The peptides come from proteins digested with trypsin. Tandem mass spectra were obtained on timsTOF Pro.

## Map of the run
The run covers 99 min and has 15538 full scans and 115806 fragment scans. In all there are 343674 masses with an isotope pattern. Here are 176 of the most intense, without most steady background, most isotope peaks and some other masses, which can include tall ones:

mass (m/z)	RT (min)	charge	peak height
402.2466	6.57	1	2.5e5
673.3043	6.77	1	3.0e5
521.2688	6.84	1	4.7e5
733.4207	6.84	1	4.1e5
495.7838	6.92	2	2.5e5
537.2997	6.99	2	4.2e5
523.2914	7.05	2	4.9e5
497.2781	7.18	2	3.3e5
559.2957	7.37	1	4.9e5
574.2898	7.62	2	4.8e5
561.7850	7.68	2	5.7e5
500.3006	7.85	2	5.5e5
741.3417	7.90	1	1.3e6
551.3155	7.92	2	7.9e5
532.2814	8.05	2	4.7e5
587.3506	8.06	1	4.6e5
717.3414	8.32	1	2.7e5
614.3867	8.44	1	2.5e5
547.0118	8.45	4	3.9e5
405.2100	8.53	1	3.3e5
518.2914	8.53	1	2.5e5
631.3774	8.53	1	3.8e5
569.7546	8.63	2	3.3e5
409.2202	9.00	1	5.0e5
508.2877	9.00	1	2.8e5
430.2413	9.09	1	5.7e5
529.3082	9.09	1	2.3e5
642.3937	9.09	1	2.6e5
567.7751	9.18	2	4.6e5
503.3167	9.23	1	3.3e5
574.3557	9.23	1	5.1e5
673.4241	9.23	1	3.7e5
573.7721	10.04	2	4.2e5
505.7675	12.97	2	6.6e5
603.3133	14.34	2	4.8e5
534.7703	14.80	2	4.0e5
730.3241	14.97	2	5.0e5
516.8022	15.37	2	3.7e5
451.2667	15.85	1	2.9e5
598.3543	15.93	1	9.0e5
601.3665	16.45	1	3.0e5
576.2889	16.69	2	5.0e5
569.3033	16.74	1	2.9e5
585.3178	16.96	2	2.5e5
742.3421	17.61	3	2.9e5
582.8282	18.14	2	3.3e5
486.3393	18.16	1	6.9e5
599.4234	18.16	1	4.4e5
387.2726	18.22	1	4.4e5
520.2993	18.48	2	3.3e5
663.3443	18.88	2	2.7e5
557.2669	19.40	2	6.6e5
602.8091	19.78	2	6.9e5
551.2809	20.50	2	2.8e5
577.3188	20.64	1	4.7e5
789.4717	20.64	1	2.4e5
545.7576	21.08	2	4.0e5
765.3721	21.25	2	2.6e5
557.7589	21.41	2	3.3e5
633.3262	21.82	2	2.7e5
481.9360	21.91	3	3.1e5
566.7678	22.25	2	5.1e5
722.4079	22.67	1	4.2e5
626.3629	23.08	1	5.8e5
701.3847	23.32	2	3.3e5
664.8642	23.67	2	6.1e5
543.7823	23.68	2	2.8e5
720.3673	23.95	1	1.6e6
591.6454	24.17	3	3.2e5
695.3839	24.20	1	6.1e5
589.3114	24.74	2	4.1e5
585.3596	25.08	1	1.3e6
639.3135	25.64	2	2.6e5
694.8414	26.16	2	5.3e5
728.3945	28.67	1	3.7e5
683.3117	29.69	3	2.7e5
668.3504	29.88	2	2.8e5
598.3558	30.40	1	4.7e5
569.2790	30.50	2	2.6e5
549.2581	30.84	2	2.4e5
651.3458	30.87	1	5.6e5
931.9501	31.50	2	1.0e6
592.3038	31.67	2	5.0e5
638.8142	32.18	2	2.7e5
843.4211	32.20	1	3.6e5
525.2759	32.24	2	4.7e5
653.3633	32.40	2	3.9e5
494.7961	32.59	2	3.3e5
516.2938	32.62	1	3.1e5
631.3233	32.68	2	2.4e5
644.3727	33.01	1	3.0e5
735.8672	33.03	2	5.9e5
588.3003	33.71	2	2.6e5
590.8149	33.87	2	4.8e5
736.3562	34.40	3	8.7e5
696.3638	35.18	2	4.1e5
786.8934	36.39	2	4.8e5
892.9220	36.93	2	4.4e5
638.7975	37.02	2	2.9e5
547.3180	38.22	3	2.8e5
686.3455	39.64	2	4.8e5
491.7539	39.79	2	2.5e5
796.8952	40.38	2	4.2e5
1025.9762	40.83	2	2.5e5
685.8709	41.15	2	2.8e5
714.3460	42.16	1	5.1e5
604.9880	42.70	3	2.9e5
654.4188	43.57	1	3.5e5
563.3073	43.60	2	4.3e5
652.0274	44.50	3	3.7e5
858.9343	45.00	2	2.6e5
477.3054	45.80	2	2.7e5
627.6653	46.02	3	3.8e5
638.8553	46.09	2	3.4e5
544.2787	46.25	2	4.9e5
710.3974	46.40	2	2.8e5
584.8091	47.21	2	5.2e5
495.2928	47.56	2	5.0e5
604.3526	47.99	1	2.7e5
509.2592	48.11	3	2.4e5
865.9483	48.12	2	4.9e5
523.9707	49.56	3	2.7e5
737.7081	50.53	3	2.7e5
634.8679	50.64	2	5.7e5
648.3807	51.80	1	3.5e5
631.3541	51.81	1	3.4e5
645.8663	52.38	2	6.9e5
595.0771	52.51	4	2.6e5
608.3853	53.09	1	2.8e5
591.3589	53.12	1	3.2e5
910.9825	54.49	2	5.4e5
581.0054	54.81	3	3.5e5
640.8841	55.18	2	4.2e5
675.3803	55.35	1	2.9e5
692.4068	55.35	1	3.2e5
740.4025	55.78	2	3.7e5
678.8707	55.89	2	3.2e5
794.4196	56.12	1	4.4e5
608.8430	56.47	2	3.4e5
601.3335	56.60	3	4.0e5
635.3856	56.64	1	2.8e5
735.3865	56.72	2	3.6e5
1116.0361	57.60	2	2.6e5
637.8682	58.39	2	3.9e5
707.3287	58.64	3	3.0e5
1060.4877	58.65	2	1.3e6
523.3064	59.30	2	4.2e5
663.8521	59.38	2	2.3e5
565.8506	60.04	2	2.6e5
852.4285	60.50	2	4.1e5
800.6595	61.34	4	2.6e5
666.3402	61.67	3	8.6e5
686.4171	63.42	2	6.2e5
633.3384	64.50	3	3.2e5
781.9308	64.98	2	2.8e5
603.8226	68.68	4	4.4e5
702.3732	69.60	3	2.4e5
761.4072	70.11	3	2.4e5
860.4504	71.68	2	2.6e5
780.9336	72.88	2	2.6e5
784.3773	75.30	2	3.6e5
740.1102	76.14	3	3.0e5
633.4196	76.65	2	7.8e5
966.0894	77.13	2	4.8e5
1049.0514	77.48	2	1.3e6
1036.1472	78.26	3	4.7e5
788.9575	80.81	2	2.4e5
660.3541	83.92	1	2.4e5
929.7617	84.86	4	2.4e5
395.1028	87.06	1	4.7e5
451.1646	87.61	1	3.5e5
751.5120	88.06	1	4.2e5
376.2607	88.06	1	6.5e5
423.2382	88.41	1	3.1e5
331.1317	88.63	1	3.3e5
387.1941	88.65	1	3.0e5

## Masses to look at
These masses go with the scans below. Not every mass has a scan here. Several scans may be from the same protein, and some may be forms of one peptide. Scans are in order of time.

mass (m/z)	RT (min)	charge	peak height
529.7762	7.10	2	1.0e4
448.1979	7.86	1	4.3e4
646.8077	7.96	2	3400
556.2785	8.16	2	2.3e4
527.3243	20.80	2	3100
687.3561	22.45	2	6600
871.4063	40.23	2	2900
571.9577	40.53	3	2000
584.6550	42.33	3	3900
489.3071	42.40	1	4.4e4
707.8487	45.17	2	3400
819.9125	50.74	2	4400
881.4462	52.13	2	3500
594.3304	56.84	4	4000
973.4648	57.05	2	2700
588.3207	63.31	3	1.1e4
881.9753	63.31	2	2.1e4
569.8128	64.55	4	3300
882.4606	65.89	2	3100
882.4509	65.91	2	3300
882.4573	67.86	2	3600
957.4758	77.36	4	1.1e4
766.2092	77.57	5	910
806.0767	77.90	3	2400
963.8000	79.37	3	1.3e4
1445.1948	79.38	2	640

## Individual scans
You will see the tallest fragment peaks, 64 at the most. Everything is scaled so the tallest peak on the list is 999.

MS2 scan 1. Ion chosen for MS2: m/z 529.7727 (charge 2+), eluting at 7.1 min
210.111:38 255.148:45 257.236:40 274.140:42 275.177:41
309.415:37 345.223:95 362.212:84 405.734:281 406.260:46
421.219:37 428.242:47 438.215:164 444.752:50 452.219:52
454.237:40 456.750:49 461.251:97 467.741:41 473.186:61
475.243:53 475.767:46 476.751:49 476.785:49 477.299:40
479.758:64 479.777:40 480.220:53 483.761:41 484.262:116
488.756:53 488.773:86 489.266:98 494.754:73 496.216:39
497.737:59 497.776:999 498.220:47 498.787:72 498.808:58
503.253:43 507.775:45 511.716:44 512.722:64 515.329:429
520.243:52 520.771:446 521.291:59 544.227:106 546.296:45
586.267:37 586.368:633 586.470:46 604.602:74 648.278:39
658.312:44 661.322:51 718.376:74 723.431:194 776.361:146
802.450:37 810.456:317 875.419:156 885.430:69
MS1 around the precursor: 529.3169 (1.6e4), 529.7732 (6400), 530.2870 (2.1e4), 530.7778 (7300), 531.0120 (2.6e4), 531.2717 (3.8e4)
Rank 1: M[Oxidation]TSHAAVVAR (prob. 0.98)
Matched peaks:
- 345.22: y3
- 362.21: y7(2+)
- 405.73: y8(2+)
- 473.19: b4
- 480.22: b5-CH4SO
- 497.78: p-CH4SO(2+)
- 515.33: y5
- 520.77: p-H2O(2+)
- 544.23: b5
- 586.37: y6
- 723.43: y7
- 810.46: y8

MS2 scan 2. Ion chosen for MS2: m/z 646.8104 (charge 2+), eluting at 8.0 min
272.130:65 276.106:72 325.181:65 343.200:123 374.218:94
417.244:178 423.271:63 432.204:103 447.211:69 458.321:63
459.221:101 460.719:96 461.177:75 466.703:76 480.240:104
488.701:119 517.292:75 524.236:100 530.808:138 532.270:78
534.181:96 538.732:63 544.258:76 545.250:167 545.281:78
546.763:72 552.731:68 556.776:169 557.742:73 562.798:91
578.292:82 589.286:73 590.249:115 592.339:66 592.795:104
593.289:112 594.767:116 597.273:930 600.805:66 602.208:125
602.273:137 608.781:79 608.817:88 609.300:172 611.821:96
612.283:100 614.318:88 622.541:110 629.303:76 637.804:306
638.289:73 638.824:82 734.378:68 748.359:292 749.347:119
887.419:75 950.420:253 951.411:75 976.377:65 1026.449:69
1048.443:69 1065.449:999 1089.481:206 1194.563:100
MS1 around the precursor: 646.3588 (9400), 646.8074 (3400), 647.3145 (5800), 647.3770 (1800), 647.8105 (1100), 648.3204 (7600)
Rank 1: VKDW[Oxidation]TDDQAAK (prob. 0.90)
Matched peaks:
- 325.18: b3-H2O
- 343.20: b3
- 417.24: y4
- 466.70: y8-H2O(2+)
- 532.27: y5
- 534.18: int(DW[Oxidation]TD)
- 545.28: b4
- 597.27: y10(2+)
- 629.30: b5-NH3
- 637.80: p-H2O(2+)
- 638.29: p-NH3(2+)
- 748.36: y7
- 950.42: y8
- 1048.44: y9-NH3
- 1065.45: y9

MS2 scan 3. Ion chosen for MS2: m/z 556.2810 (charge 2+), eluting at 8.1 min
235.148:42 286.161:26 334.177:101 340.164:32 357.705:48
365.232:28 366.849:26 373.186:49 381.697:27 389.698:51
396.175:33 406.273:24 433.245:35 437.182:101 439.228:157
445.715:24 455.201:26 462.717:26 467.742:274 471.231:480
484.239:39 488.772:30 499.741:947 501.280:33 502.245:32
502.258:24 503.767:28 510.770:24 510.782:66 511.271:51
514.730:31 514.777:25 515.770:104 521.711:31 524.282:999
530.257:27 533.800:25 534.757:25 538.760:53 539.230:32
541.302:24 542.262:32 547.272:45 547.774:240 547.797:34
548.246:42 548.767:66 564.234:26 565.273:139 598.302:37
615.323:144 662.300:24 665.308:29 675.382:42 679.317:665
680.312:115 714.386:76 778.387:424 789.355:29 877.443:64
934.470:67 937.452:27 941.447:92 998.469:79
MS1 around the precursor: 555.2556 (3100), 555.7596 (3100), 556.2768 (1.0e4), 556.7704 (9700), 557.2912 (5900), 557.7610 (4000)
Rank 1: IGYVNKM[Oxidation]DR (prob. 0.99)
Matched peaks:
- 334.18: b3
- 340.16: y5(2+)
- 373.19: y3-CH4SO
- 389.70: y6(2+)
- 433.25: b4
- 437.18: y3
- 439.23: y7-CH4SO(2+)
- 462.72: y7-NH3(2+)
- 467.74: y8-CH4SO(2+)
- 471.23: y7(2+)
- 499.74: y8(2+)
- 501.28: y4-CH4SO
- 524.28: p-CH4SO(2+)
- 530.26: b5-NH3
- 547.27: p-H2O(2+)
- 547.77: p-NH3(2+)
- 548.25: y4-NH3
- 565.27: y4
- 615.32: y5-CH4SO
- 662.30: y5-NH3
- 675.38: b6
- 679.32: y5
- 714.39: y6-CH4SO
- 778.39: y6
- 934.47: y8-CH4SO
- 937.45: b8
- 941.45: y7
- 998.47: y8

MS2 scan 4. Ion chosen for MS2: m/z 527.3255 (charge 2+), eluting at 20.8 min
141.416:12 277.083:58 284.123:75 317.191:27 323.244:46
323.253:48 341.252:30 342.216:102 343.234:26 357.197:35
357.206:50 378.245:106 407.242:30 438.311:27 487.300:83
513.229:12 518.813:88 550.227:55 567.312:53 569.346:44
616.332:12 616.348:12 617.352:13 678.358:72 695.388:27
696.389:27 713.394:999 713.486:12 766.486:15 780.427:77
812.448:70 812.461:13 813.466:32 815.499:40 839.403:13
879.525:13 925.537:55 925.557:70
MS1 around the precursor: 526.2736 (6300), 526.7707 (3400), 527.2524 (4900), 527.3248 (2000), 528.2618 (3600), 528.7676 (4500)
Rank 1: KLVPEGIAAR (prob. 0.99)
Matched peaks:
- 284.12: int(PEG)
- 317.19: y3
- 323.24: b3-H2O
- 341.25: b3
- 357.20: y7(2+)
- 438.31: b4
- 487.30: y5
- 518.81: p-NH3(2+)
- 616.35: y6
- 695.39: y7-H2O
- 713.39: y7
- 812.46: y8
- 879.53: b9
- 925.54: y9

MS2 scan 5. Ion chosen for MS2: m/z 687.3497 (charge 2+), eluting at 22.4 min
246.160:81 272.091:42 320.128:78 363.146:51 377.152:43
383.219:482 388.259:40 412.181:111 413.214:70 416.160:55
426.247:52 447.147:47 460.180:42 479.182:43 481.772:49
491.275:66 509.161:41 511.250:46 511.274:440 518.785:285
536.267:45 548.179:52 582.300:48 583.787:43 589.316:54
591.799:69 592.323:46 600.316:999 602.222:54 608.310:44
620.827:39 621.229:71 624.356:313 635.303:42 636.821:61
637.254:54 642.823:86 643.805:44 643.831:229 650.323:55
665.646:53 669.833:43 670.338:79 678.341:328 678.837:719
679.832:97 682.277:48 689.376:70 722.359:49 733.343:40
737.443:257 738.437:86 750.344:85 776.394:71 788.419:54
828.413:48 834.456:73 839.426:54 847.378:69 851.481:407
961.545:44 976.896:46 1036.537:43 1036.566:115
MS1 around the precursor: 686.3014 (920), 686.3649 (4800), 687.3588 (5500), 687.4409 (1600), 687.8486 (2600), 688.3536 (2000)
Rank 1: SSYGQNLLQHAR (prob. 0.99)
Matched peaks:
- 246.16: y2
- 320.13: b3-H2O
- 377.15: b4-H2O
- 383.22: y3
- 413.21: int(GQNL)
- 426.25: y7(2+)
- 511.27: y4
- 518.79: y9(2+)
- 591.80: y10-NH3(2+)
- 600.32: y10(2+)
- 624.36: y5
- 637.25: b6
- 643.83: y11(2+)
- 678.34: p-H2O(2+)
- 678.84: p-NH3(2+)
- 737.44: y6
- 750.34: b7
- 834.46: y7-NH3
- 851.48: y7
- 1036.57: y9

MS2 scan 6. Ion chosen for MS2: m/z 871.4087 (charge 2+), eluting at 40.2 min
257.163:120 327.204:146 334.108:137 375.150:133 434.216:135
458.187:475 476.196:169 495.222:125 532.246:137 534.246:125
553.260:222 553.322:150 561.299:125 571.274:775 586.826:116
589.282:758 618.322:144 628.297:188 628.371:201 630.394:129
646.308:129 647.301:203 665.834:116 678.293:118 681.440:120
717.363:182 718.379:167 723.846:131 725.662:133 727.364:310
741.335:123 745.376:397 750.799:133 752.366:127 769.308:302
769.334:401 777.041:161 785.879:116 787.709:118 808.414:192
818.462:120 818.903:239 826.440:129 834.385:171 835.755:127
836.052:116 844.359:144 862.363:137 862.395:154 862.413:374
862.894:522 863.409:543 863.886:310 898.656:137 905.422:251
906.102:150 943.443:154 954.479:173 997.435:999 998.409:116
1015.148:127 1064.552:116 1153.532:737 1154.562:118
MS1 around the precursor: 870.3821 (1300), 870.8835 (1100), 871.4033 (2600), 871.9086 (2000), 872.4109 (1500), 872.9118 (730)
Rank 1: GTDTTIGVVEGM[Oxidation]QFDR (prob. 0.90)
Matched peaks:
- 334.11: int(EGM[Oxidation])
- 375.15: b4
- 458.19: b5-H2O
- 476.20: b5
- 571.27: b6-H2O
- 589.28: b6
- 628.30: b7-H2O
- 646.31: b7
- 727.36: b8-H2O
- 745.38: b8
- 769.33: y6
- 826.44: b9-H2O
- 834.39: y15-NH3(2+)
- 862.40: p-H2O(2+)
- 862.89: p-NH3(2+)
- 997.44: y8
- 1153.53: y10

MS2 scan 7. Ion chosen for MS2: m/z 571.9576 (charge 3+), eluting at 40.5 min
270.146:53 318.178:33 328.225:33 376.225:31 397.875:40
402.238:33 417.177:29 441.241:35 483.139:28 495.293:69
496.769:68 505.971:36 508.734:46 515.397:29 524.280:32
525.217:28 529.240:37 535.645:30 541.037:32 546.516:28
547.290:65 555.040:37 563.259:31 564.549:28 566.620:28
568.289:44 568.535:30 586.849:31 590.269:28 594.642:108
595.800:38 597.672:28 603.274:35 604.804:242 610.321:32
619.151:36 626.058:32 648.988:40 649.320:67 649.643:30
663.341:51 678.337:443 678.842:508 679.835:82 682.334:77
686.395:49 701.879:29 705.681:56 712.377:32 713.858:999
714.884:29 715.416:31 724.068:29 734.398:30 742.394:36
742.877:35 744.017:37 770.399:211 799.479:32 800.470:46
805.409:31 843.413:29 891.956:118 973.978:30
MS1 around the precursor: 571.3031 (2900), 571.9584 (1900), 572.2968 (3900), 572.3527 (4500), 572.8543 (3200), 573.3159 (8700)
Rank 1: SSLAFDTLYAEGQRR (prob. 0.90)
Matched peaks:
- 270.15: b3-H2O
- 496.77: y8(2+)
- 547.29: y9(2+)
- 595.80: y10-H2O(2+)
- 603.27: b6-H2O
- 604.80: y10(2+)
- 678.34: y11(2+)
- 678.84: y11(2+) 13C
- 713.86: y12(2+)
- 770.40: y13(2+)
- 805.41: y14-NH3(2+)

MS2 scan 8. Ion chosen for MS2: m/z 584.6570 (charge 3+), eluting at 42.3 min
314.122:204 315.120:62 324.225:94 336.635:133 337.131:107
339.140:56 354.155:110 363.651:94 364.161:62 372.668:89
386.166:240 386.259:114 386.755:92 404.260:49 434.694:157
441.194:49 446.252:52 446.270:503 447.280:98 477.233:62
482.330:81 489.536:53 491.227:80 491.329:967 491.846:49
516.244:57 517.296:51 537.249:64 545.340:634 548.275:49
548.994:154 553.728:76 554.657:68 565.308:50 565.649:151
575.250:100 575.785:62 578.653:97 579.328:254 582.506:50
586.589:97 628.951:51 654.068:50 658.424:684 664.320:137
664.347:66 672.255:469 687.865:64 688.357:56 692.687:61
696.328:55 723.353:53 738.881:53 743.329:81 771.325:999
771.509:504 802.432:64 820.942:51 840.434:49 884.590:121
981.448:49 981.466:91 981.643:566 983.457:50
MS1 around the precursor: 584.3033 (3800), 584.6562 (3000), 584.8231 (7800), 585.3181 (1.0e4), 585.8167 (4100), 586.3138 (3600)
Rank 1: ENFKADYIIDILLGK (prob. 0.60); else none of these (prob. 0.40)
Matched peaks:
- 386.26: y7(2+)
- 434.69: b7(2+)
- 578.65: p-H2O(3+)
- 658.42: y6
- 771.51: y7
- 884.59: y8
- 981.47: b8

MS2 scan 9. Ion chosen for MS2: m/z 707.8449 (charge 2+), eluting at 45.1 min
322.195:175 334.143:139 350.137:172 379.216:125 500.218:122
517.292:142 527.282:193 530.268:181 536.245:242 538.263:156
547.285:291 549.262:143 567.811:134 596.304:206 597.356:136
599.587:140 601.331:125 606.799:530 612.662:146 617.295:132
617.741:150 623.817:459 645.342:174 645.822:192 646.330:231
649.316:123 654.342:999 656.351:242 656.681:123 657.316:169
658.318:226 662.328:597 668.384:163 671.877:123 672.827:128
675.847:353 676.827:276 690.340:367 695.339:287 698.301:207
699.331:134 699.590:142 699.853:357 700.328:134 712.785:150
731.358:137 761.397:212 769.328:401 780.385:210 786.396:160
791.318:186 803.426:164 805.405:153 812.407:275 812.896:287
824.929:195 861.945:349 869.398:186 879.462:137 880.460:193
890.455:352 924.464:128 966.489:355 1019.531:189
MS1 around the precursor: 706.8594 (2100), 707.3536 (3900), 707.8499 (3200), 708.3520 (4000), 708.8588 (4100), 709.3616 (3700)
Rank 1: TTM[Oxidation]VSVLEESFR (prob. 0.99)
Matched peaks:
- 350.14: b3
- 536.25: b5
- 538.26: y4
- 606.80: y10(2+)
- 617.30: b6-H2O
- 657.32: y11(2+)
- 675.85: p-CH4SO(2+)
- 699.33: p-NH3(2+)
- 780.39: y6
- 879.46: y7
- 966.49: y8

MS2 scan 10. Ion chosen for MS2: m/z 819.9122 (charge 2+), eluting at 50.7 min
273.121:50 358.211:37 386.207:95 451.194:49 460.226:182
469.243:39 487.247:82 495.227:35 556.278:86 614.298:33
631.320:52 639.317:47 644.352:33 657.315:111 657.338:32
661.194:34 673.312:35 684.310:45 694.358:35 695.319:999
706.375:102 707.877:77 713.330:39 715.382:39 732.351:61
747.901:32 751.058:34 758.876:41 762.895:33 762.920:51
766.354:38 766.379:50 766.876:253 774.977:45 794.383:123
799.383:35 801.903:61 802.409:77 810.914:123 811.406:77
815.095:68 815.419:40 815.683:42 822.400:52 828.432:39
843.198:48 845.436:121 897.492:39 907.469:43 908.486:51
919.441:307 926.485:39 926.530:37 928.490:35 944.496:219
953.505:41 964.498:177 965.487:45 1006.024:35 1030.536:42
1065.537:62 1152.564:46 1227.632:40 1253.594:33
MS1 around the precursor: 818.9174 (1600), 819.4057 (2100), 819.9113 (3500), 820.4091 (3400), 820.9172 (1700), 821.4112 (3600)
Rank 1: NSALTSTGLVPFM[Oxidation]ER (prob. 0.99)
Matched peaks:
- 273.12: b3
- 386.21: b4
- 451.19: y3
- 469.24: b5-H2O
- 487.25: b5
- 556.28: b6-H2O
- 631.32: y5-CH4SO
- 657.32: b7-H2O
- 695.32: y5
- 732.35: b8
- 762.90: y14(2+)
- 794.38: y6
- 810.91: p-H2O(2+)
- 811.41: p-NH3(2+)
- 845.44: b9
- 907.47: y7
- 926.49: b10-H2O
- 944.50: b10
- 964.50: y8
- 1065.54: y9
- 1152.56: y10

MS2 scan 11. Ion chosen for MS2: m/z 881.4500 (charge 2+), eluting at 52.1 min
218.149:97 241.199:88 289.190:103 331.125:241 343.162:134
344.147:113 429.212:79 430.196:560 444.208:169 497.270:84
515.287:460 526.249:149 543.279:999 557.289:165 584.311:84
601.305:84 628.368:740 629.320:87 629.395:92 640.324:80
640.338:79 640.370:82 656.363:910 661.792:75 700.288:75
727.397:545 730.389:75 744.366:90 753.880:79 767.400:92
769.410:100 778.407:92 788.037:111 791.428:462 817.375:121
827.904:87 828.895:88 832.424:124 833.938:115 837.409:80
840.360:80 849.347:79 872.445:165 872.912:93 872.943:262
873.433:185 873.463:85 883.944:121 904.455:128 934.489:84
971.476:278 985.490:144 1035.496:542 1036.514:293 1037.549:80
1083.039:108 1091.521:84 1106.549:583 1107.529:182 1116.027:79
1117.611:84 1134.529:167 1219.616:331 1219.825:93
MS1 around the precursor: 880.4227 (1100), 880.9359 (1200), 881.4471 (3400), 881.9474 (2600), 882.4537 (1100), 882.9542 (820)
Rank 1: no peptide assigned

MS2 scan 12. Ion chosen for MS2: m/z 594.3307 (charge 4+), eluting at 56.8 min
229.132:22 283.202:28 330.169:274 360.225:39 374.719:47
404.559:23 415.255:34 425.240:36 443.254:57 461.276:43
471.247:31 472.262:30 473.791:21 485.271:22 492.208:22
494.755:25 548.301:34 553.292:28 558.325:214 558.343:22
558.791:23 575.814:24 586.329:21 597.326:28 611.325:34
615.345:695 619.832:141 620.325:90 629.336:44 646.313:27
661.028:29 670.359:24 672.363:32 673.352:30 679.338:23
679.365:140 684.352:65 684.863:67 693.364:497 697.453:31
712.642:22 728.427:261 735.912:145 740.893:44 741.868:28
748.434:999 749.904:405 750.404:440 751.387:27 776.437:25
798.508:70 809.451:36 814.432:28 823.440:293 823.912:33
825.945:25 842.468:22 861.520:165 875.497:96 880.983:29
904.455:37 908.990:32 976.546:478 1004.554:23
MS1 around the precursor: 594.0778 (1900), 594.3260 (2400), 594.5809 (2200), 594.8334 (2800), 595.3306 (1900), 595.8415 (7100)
Rank 1: VGLKDPNKPIGTFMFLGPTGVGK at M+1 (prob. 0.90)
Matched peaks:
- 360.23: y4
- 443.25: y5-H2O
- 461.28: y5
- 558.33: y6
- 597.33: y7-H2O
- 615.35: y7
- 728.43: y8
- 740.89: b14-H2O(2+)
- 749.90: b14(2+)
- 750.40: b14(2+) 13C
- 814.43: b15-H2O(2+)
- 823.44: b15(2+)
- 875.50: y9

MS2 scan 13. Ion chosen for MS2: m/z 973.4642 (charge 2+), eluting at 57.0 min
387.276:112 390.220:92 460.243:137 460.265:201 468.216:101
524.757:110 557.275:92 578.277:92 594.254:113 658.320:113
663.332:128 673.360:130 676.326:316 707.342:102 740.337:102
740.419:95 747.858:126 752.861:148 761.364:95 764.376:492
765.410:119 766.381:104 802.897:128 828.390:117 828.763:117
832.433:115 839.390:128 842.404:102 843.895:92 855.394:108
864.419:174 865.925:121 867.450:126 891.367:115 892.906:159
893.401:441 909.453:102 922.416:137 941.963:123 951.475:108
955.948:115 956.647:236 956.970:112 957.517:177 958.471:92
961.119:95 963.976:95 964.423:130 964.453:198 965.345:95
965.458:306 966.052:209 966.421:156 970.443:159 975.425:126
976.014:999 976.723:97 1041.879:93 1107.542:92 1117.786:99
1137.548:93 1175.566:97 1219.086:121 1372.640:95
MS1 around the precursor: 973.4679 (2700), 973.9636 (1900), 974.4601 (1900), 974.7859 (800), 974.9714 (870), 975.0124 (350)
Rank 1: FAGALDTYTIEGLM[Oxidation]QDGK (prob. 0.90)
Matched peaks:
- 557.28: b6-H2O
- 594.25: y5
- 658.32: b7-H2O
- 676.33: b7
- 707.34: y6
- 764.38: y7
- 839.39: b8
- 855.39: y16-H2O(2+)
- 864.42: y16(2+)
- 893.40: y8
- 922.42: b9-H2O
- 964.45: p-H2O(2+)
- 1107.54: y10

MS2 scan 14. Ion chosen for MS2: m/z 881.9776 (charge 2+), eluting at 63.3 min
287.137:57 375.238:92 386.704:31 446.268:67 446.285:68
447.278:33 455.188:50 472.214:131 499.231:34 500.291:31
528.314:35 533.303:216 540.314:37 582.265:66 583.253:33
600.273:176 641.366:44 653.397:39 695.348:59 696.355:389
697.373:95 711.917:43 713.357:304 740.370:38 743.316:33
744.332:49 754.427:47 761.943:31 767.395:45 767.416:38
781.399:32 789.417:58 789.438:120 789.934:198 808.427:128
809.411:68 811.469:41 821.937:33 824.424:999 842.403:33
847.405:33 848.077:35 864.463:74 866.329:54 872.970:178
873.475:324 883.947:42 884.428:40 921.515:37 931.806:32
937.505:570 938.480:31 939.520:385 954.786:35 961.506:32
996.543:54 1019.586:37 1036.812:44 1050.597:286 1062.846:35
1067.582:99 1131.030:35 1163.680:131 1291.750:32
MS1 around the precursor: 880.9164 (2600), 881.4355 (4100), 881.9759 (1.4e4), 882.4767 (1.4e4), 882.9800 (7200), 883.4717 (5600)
Rank 1: GQTGQQLLLGAYSALSR (prob. 0.99)
Matched peaks:
- 287.14: b3
- 375.24: y3
- 446.27: y4
- 455.19: b5-NH3
- 472.21: b5
- 533.30: y5
- 582.27: b6-H2O
- 583.25: b6-NH3
- 600.27: b6
- 695.35: b7-H2O
- 696.36: y6
- 713.36: b7
- 767.40: y7
- 789.44: y15(2+)
- 789.93: y15(2+) 13C
- 808.43: b8-H2O
- 809.41: b8-NH3
- 824.42: y8
- 872.97: p-H2O(2+)
- 873.48: p-NH3(2+)
- 921.52: b9-H2O
- 937.51: y9
- 939.52: b9
- 996.54: b10
- 1050.60: y10
- 1067.58: b11
- 1163.68: y11
- 1291.75: y12

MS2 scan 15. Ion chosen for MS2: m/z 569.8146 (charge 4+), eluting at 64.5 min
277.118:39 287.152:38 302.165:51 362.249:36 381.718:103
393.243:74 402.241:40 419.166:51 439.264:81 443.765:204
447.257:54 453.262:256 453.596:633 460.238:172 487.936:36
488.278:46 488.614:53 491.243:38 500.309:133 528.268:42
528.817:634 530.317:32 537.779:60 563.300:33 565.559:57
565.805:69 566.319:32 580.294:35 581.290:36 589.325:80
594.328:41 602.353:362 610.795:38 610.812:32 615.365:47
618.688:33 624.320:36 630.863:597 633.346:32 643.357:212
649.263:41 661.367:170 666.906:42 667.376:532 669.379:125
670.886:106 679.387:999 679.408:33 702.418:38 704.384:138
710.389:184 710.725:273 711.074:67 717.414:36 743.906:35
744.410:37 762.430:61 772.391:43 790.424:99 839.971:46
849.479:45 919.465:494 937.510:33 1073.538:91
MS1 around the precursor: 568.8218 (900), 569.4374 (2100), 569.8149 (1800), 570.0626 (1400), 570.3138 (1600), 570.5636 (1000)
Rank 1: FEFRPLEPGFGITVGNALRR (prob. 0.99)
Matched peaks:
- 277.12: b2
- 393.24: y7(2+)
- 443.77: y8(2+)
- 453.26: y13(3+)
- 460.24: b7(2+)
- 500.31: y9(2+)
- 528.27: b9-H2O(2+)
- 528.82: y10(2+)
- 565.56: p-NH3(4+)
- 565.81: p-NH3(4+) 13C
- 566.32: y16(3+)
- 580.29: b4
- 602.35: y11(2+)
- 610.81: b10(2+)
- 630.86: y12(2+)
- 667.38: y18(3+)
- 669.38: y6-NH3
- 670.89: y13-NH3(2+)
- 679.39: y13(2+)
- 710.39: y19(3+)
- 710.73: y19(3+) 13C
- 743.91: y14(2+)
- 744.41: y14(2+) 13C
- 762.43: a6
- 790.42: b6
- 839.97: y16-H2O(2+)
- 919.47: b7
- 1073.54: b9

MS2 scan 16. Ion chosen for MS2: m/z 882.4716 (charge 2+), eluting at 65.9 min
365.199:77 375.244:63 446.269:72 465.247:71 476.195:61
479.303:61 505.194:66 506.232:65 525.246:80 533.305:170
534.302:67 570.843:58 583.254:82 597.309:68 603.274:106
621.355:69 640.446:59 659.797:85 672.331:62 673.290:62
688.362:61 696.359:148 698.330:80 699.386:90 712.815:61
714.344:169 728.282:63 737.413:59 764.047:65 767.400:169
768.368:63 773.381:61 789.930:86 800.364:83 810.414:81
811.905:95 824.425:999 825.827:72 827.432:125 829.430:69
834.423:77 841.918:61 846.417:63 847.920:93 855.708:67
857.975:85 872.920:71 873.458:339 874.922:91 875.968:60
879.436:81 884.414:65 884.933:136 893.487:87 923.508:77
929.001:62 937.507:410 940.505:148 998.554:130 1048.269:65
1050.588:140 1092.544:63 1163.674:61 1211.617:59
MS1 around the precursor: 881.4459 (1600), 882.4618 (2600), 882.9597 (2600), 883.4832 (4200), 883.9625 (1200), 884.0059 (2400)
Rank 1: GQTGQ[Deamidated]QLLLGAYSALSR (prob. 0.45); else GQTGQQ[Deamidated]LLLGAYSALSR (prob. 0.40); else GQ[Deamidated]TGQQLLLGAYSALSR (prob. 0.15)
Matched peaks under the best match:
- 446.27: y4
- 533.31: y5
- 583.25: b6-H2O
- 696.36: y6
- 714.34: b7
- 767.40: y7
- 789.93: y15(2+)
- 824.43: y8
- 827.43: b8
- 873.46: p-H2O(2+)
- 937.51: y9
- 940.51: b9
- 1050.59: y10
- 1163.67: y11

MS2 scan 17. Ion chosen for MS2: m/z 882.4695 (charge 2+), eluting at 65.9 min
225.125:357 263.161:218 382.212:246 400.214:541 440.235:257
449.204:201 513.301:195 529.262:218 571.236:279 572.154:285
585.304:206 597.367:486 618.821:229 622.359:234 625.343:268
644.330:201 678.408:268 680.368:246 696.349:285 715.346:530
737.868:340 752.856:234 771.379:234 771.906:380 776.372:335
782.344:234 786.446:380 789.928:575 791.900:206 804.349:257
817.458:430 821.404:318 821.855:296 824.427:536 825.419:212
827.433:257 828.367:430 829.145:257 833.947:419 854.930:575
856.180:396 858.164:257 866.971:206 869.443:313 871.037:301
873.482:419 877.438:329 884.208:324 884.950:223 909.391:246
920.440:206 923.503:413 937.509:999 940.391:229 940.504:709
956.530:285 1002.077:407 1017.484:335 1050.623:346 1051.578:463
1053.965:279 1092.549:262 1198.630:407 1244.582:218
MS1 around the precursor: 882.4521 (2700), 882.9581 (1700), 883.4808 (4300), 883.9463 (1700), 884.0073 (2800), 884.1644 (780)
Rank 1: none found

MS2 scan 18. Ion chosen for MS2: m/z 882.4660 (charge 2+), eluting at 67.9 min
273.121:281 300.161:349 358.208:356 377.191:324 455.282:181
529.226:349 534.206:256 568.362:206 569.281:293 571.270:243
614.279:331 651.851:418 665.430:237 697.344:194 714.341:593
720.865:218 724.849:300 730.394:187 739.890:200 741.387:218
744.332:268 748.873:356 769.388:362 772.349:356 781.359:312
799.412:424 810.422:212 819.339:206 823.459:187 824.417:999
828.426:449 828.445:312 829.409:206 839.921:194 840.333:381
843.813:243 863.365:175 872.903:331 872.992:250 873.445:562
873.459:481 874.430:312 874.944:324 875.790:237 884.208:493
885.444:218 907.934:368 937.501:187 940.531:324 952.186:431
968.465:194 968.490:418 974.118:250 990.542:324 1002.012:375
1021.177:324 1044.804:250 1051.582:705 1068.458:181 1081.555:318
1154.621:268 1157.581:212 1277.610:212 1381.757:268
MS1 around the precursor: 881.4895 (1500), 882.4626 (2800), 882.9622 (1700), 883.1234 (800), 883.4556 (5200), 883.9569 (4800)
Rank 1: GQTGQ[Deamidated]QLLLGAYSALSR (prob. 0.15); else GQTGQQ[Deamidated]LLLGAYSALSR (prob. 0.15); else GQ[Deamidated]TGQQLLLGAYSALSR (prob. 0.10); else none of these (prob. 0.60)
Matched peaks under the best match:
- 358.21: y3-NH3
- 714.34: b7
- 730.39: y14-H2O(2+)
- 824.42: y8
- 873.46: p-H2O(2+)
- 937.50: y9

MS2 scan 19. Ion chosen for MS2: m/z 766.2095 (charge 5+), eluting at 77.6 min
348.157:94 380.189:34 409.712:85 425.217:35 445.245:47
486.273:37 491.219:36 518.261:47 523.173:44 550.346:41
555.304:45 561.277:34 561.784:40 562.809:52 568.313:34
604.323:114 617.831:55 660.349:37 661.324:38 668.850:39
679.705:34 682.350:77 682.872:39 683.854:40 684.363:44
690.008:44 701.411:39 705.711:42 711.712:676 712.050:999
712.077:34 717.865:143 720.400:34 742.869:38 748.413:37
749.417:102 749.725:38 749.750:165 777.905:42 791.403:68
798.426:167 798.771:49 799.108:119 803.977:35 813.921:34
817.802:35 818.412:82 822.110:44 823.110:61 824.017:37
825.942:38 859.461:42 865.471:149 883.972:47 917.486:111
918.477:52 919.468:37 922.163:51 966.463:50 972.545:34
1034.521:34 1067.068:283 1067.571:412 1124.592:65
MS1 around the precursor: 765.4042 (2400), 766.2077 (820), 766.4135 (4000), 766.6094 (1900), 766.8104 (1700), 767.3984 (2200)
Rank 1: TKGGM[Oxidation]IVDVFGIEAFLPGSQIDVKPIRDYDVFVGK (prob. 0.90)
Matched peaks:
- 348.16: int(EAF)
- 409.71: b8(2+)
- 491.22: b5
- 561.28: b11(2+)
- 604.32: b6
- 617.83: b12(2+)
- 660.35: y17(3+)
- 682.35: b13(2+)
- 711.71: y19(3+)
- 712.05: y19(3+) 13C
- 717.87: b14(2+)
- 749.42: y20(3+)
- 749.75: y20(3+) 13C
- 791.40: b15(2+)
- 798.43: y21(3+)
- 818.41: b8
- 822.11: y22(3+)
- 825.94: y14(2+)
- 917.49: b9
- 1067.07: y19(2+)
- 1067.57: y19(2+) 13C

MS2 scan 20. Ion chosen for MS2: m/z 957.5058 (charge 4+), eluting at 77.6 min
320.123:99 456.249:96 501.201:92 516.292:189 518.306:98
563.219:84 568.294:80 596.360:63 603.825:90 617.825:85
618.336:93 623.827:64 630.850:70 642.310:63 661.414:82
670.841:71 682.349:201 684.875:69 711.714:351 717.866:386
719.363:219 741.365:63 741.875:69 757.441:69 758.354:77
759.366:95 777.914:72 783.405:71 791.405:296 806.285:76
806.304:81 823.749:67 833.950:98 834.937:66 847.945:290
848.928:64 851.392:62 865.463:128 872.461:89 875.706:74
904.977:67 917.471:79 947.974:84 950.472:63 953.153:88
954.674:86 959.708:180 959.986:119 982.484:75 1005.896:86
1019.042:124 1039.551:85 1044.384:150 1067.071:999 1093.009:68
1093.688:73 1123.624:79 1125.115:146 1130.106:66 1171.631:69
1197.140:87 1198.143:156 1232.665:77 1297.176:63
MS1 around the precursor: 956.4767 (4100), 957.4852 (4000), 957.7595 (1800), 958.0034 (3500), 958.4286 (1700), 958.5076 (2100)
Same neutral mass as scan 19, in a different charge state and at about the same time. The peaks in common include that scan's b9, b12(2+), b13(2+), b14(2+), b15(2+), y19(2+) and y19(3+).
Rank 1: TKGGM[Oxidation]IVDVFGIEAFLPGSQIDVKPIRDYDVFVGK (prob. 0.60); else none of these (prob. 0.40)
Matched peaks:
- 617.83: b12(2+)
- 682.35: b13(2+)
- 711.71: y19(3+)
- 717.87: b14(2+)
- 791.41: b15(2+)
- 847.95: b16(2+)
- 917.47: b9
- 959.99: b19-NH3(2+)
- 1067.07: y19(2+)
- 1123.62: y20(2+)
- 1197.14: y21(2+)
- 1232.67: y22(2+)
- 1297.18: y23(2+)

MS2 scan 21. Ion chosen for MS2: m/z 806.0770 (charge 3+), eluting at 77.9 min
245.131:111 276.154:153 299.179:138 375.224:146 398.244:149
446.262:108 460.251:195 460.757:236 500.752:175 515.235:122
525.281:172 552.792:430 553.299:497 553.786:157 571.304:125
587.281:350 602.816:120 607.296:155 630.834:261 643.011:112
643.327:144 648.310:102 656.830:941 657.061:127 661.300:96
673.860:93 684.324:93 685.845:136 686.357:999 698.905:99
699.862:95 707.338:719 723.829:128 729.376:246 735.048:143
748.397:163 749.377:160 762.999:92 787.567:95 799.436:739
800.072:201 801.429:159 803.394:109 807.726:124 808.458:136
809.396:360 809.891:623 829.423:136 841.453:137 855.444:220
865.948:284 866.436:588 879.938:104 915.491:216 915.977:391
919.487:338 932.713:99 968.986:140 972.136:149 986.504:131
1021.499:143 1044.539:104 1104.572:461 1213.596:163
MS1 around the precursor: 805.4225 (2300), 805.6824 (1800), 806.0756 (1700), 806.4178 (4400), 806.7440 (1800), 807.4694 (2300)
Rank 1: no reliable match

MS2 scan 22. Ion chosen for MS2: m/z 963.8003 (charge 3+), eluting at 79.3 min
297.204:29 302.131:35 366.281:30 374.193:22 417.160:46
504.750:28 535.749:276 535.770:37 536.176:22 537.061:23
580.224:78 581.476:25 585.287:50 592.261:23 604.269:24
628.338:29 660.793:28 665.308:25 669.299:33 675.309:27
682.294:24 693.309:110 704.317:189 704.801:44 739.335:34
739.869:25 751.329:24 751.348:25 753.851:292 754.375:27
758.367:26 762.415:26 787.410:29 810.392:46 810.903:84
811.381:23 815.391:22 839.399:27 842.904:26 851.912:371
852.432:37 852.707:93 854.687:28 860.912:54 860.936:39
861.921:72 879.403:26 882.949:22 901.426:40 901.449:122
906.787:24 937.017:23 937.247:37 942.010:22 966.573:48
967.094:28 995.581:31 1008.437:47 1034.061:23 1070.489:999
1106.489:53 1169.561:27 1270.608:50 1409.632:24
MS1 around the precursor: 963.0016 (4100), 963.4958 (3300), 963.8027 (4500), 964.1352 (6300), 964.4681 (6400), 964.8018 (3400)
Rank 1: TAEDYLGQEVTEAVITVPAYFSDSQR (prob. 0.90)
Matched peaks:
- 302.13: b3
- 417.16: b4
- 535.75: y9(2+)
- 580.22: b5
- 585.29: y10(2+)
- 592.26: y5
- 665.31: a6
- 675.31: b6-H2O
- 693.31: b6
- 739.34: y6
- 1070.49: y9
- 1106.49: b10
- 1169.56: y10
- 1270.61: y11

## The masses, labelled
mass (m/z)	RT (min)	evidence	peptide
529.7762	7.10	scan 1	M[Oxidation]TSHAAVVAR
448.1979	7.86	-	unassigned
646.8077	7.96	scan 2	VKDW[Oxidation]TDDQAAK
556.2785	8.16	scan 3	IGYVNKM[Oxidation]DR
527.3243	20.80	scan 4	KLVPEGIAAR
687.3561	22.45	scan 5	SSYGQNLLQHAR
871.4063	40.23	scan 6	GTDTTIGVVEGM[Oxidation]QFDR
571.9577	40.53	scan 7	SSLAFDTLYAEGQRR
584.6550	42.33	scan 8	ENFKADYIIDILLGK (uncertain)
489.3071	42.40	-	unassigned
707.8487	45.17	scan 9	TTM[Oxidation]VSVLEESFR
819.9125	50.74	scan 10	NSALTSTGLVPFM[Oxidation]ER
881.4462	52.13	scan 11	unassigned
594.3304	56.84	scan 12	VGLKDPNKPIGTFMFLGPTGVGK at M+1
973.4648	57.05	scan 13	FAGALDTYTIEGLM[Oxidation]QDGK
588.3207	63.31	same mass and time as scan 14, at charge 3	GQTGQQLLLGAYSALSR
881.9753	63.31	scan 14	GQTGQQLLLGAYSALSR
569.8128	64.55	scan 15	FEFRPLEPGFGITVGNALRR
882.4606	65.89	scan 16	GQTGQ[Deamidated]QLLLGAYSALSR (site uncertain)
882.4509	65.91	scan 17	unassigned
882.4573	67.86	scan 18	GQTGQ[Deamidated]QLLLGAYSALSR (only a guess)
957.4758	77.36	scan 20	TKGGM[Oxidation]IVDVFGIEAFLPGSQIDVKPIRDYDVFVGK (uncertain)
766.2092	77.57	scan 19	TKGGM[Oxidation]IVDVFGIEAFLPGSQIDVKPIRDYDVFVGK
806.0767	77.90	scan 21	unassigned
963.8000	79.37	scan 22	TAEDYLGQEVTEAVITVPAYFSDSQR
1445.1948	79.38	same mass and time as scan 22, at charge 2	TAEDYLGQEVTEAVITVPAYFSDSQR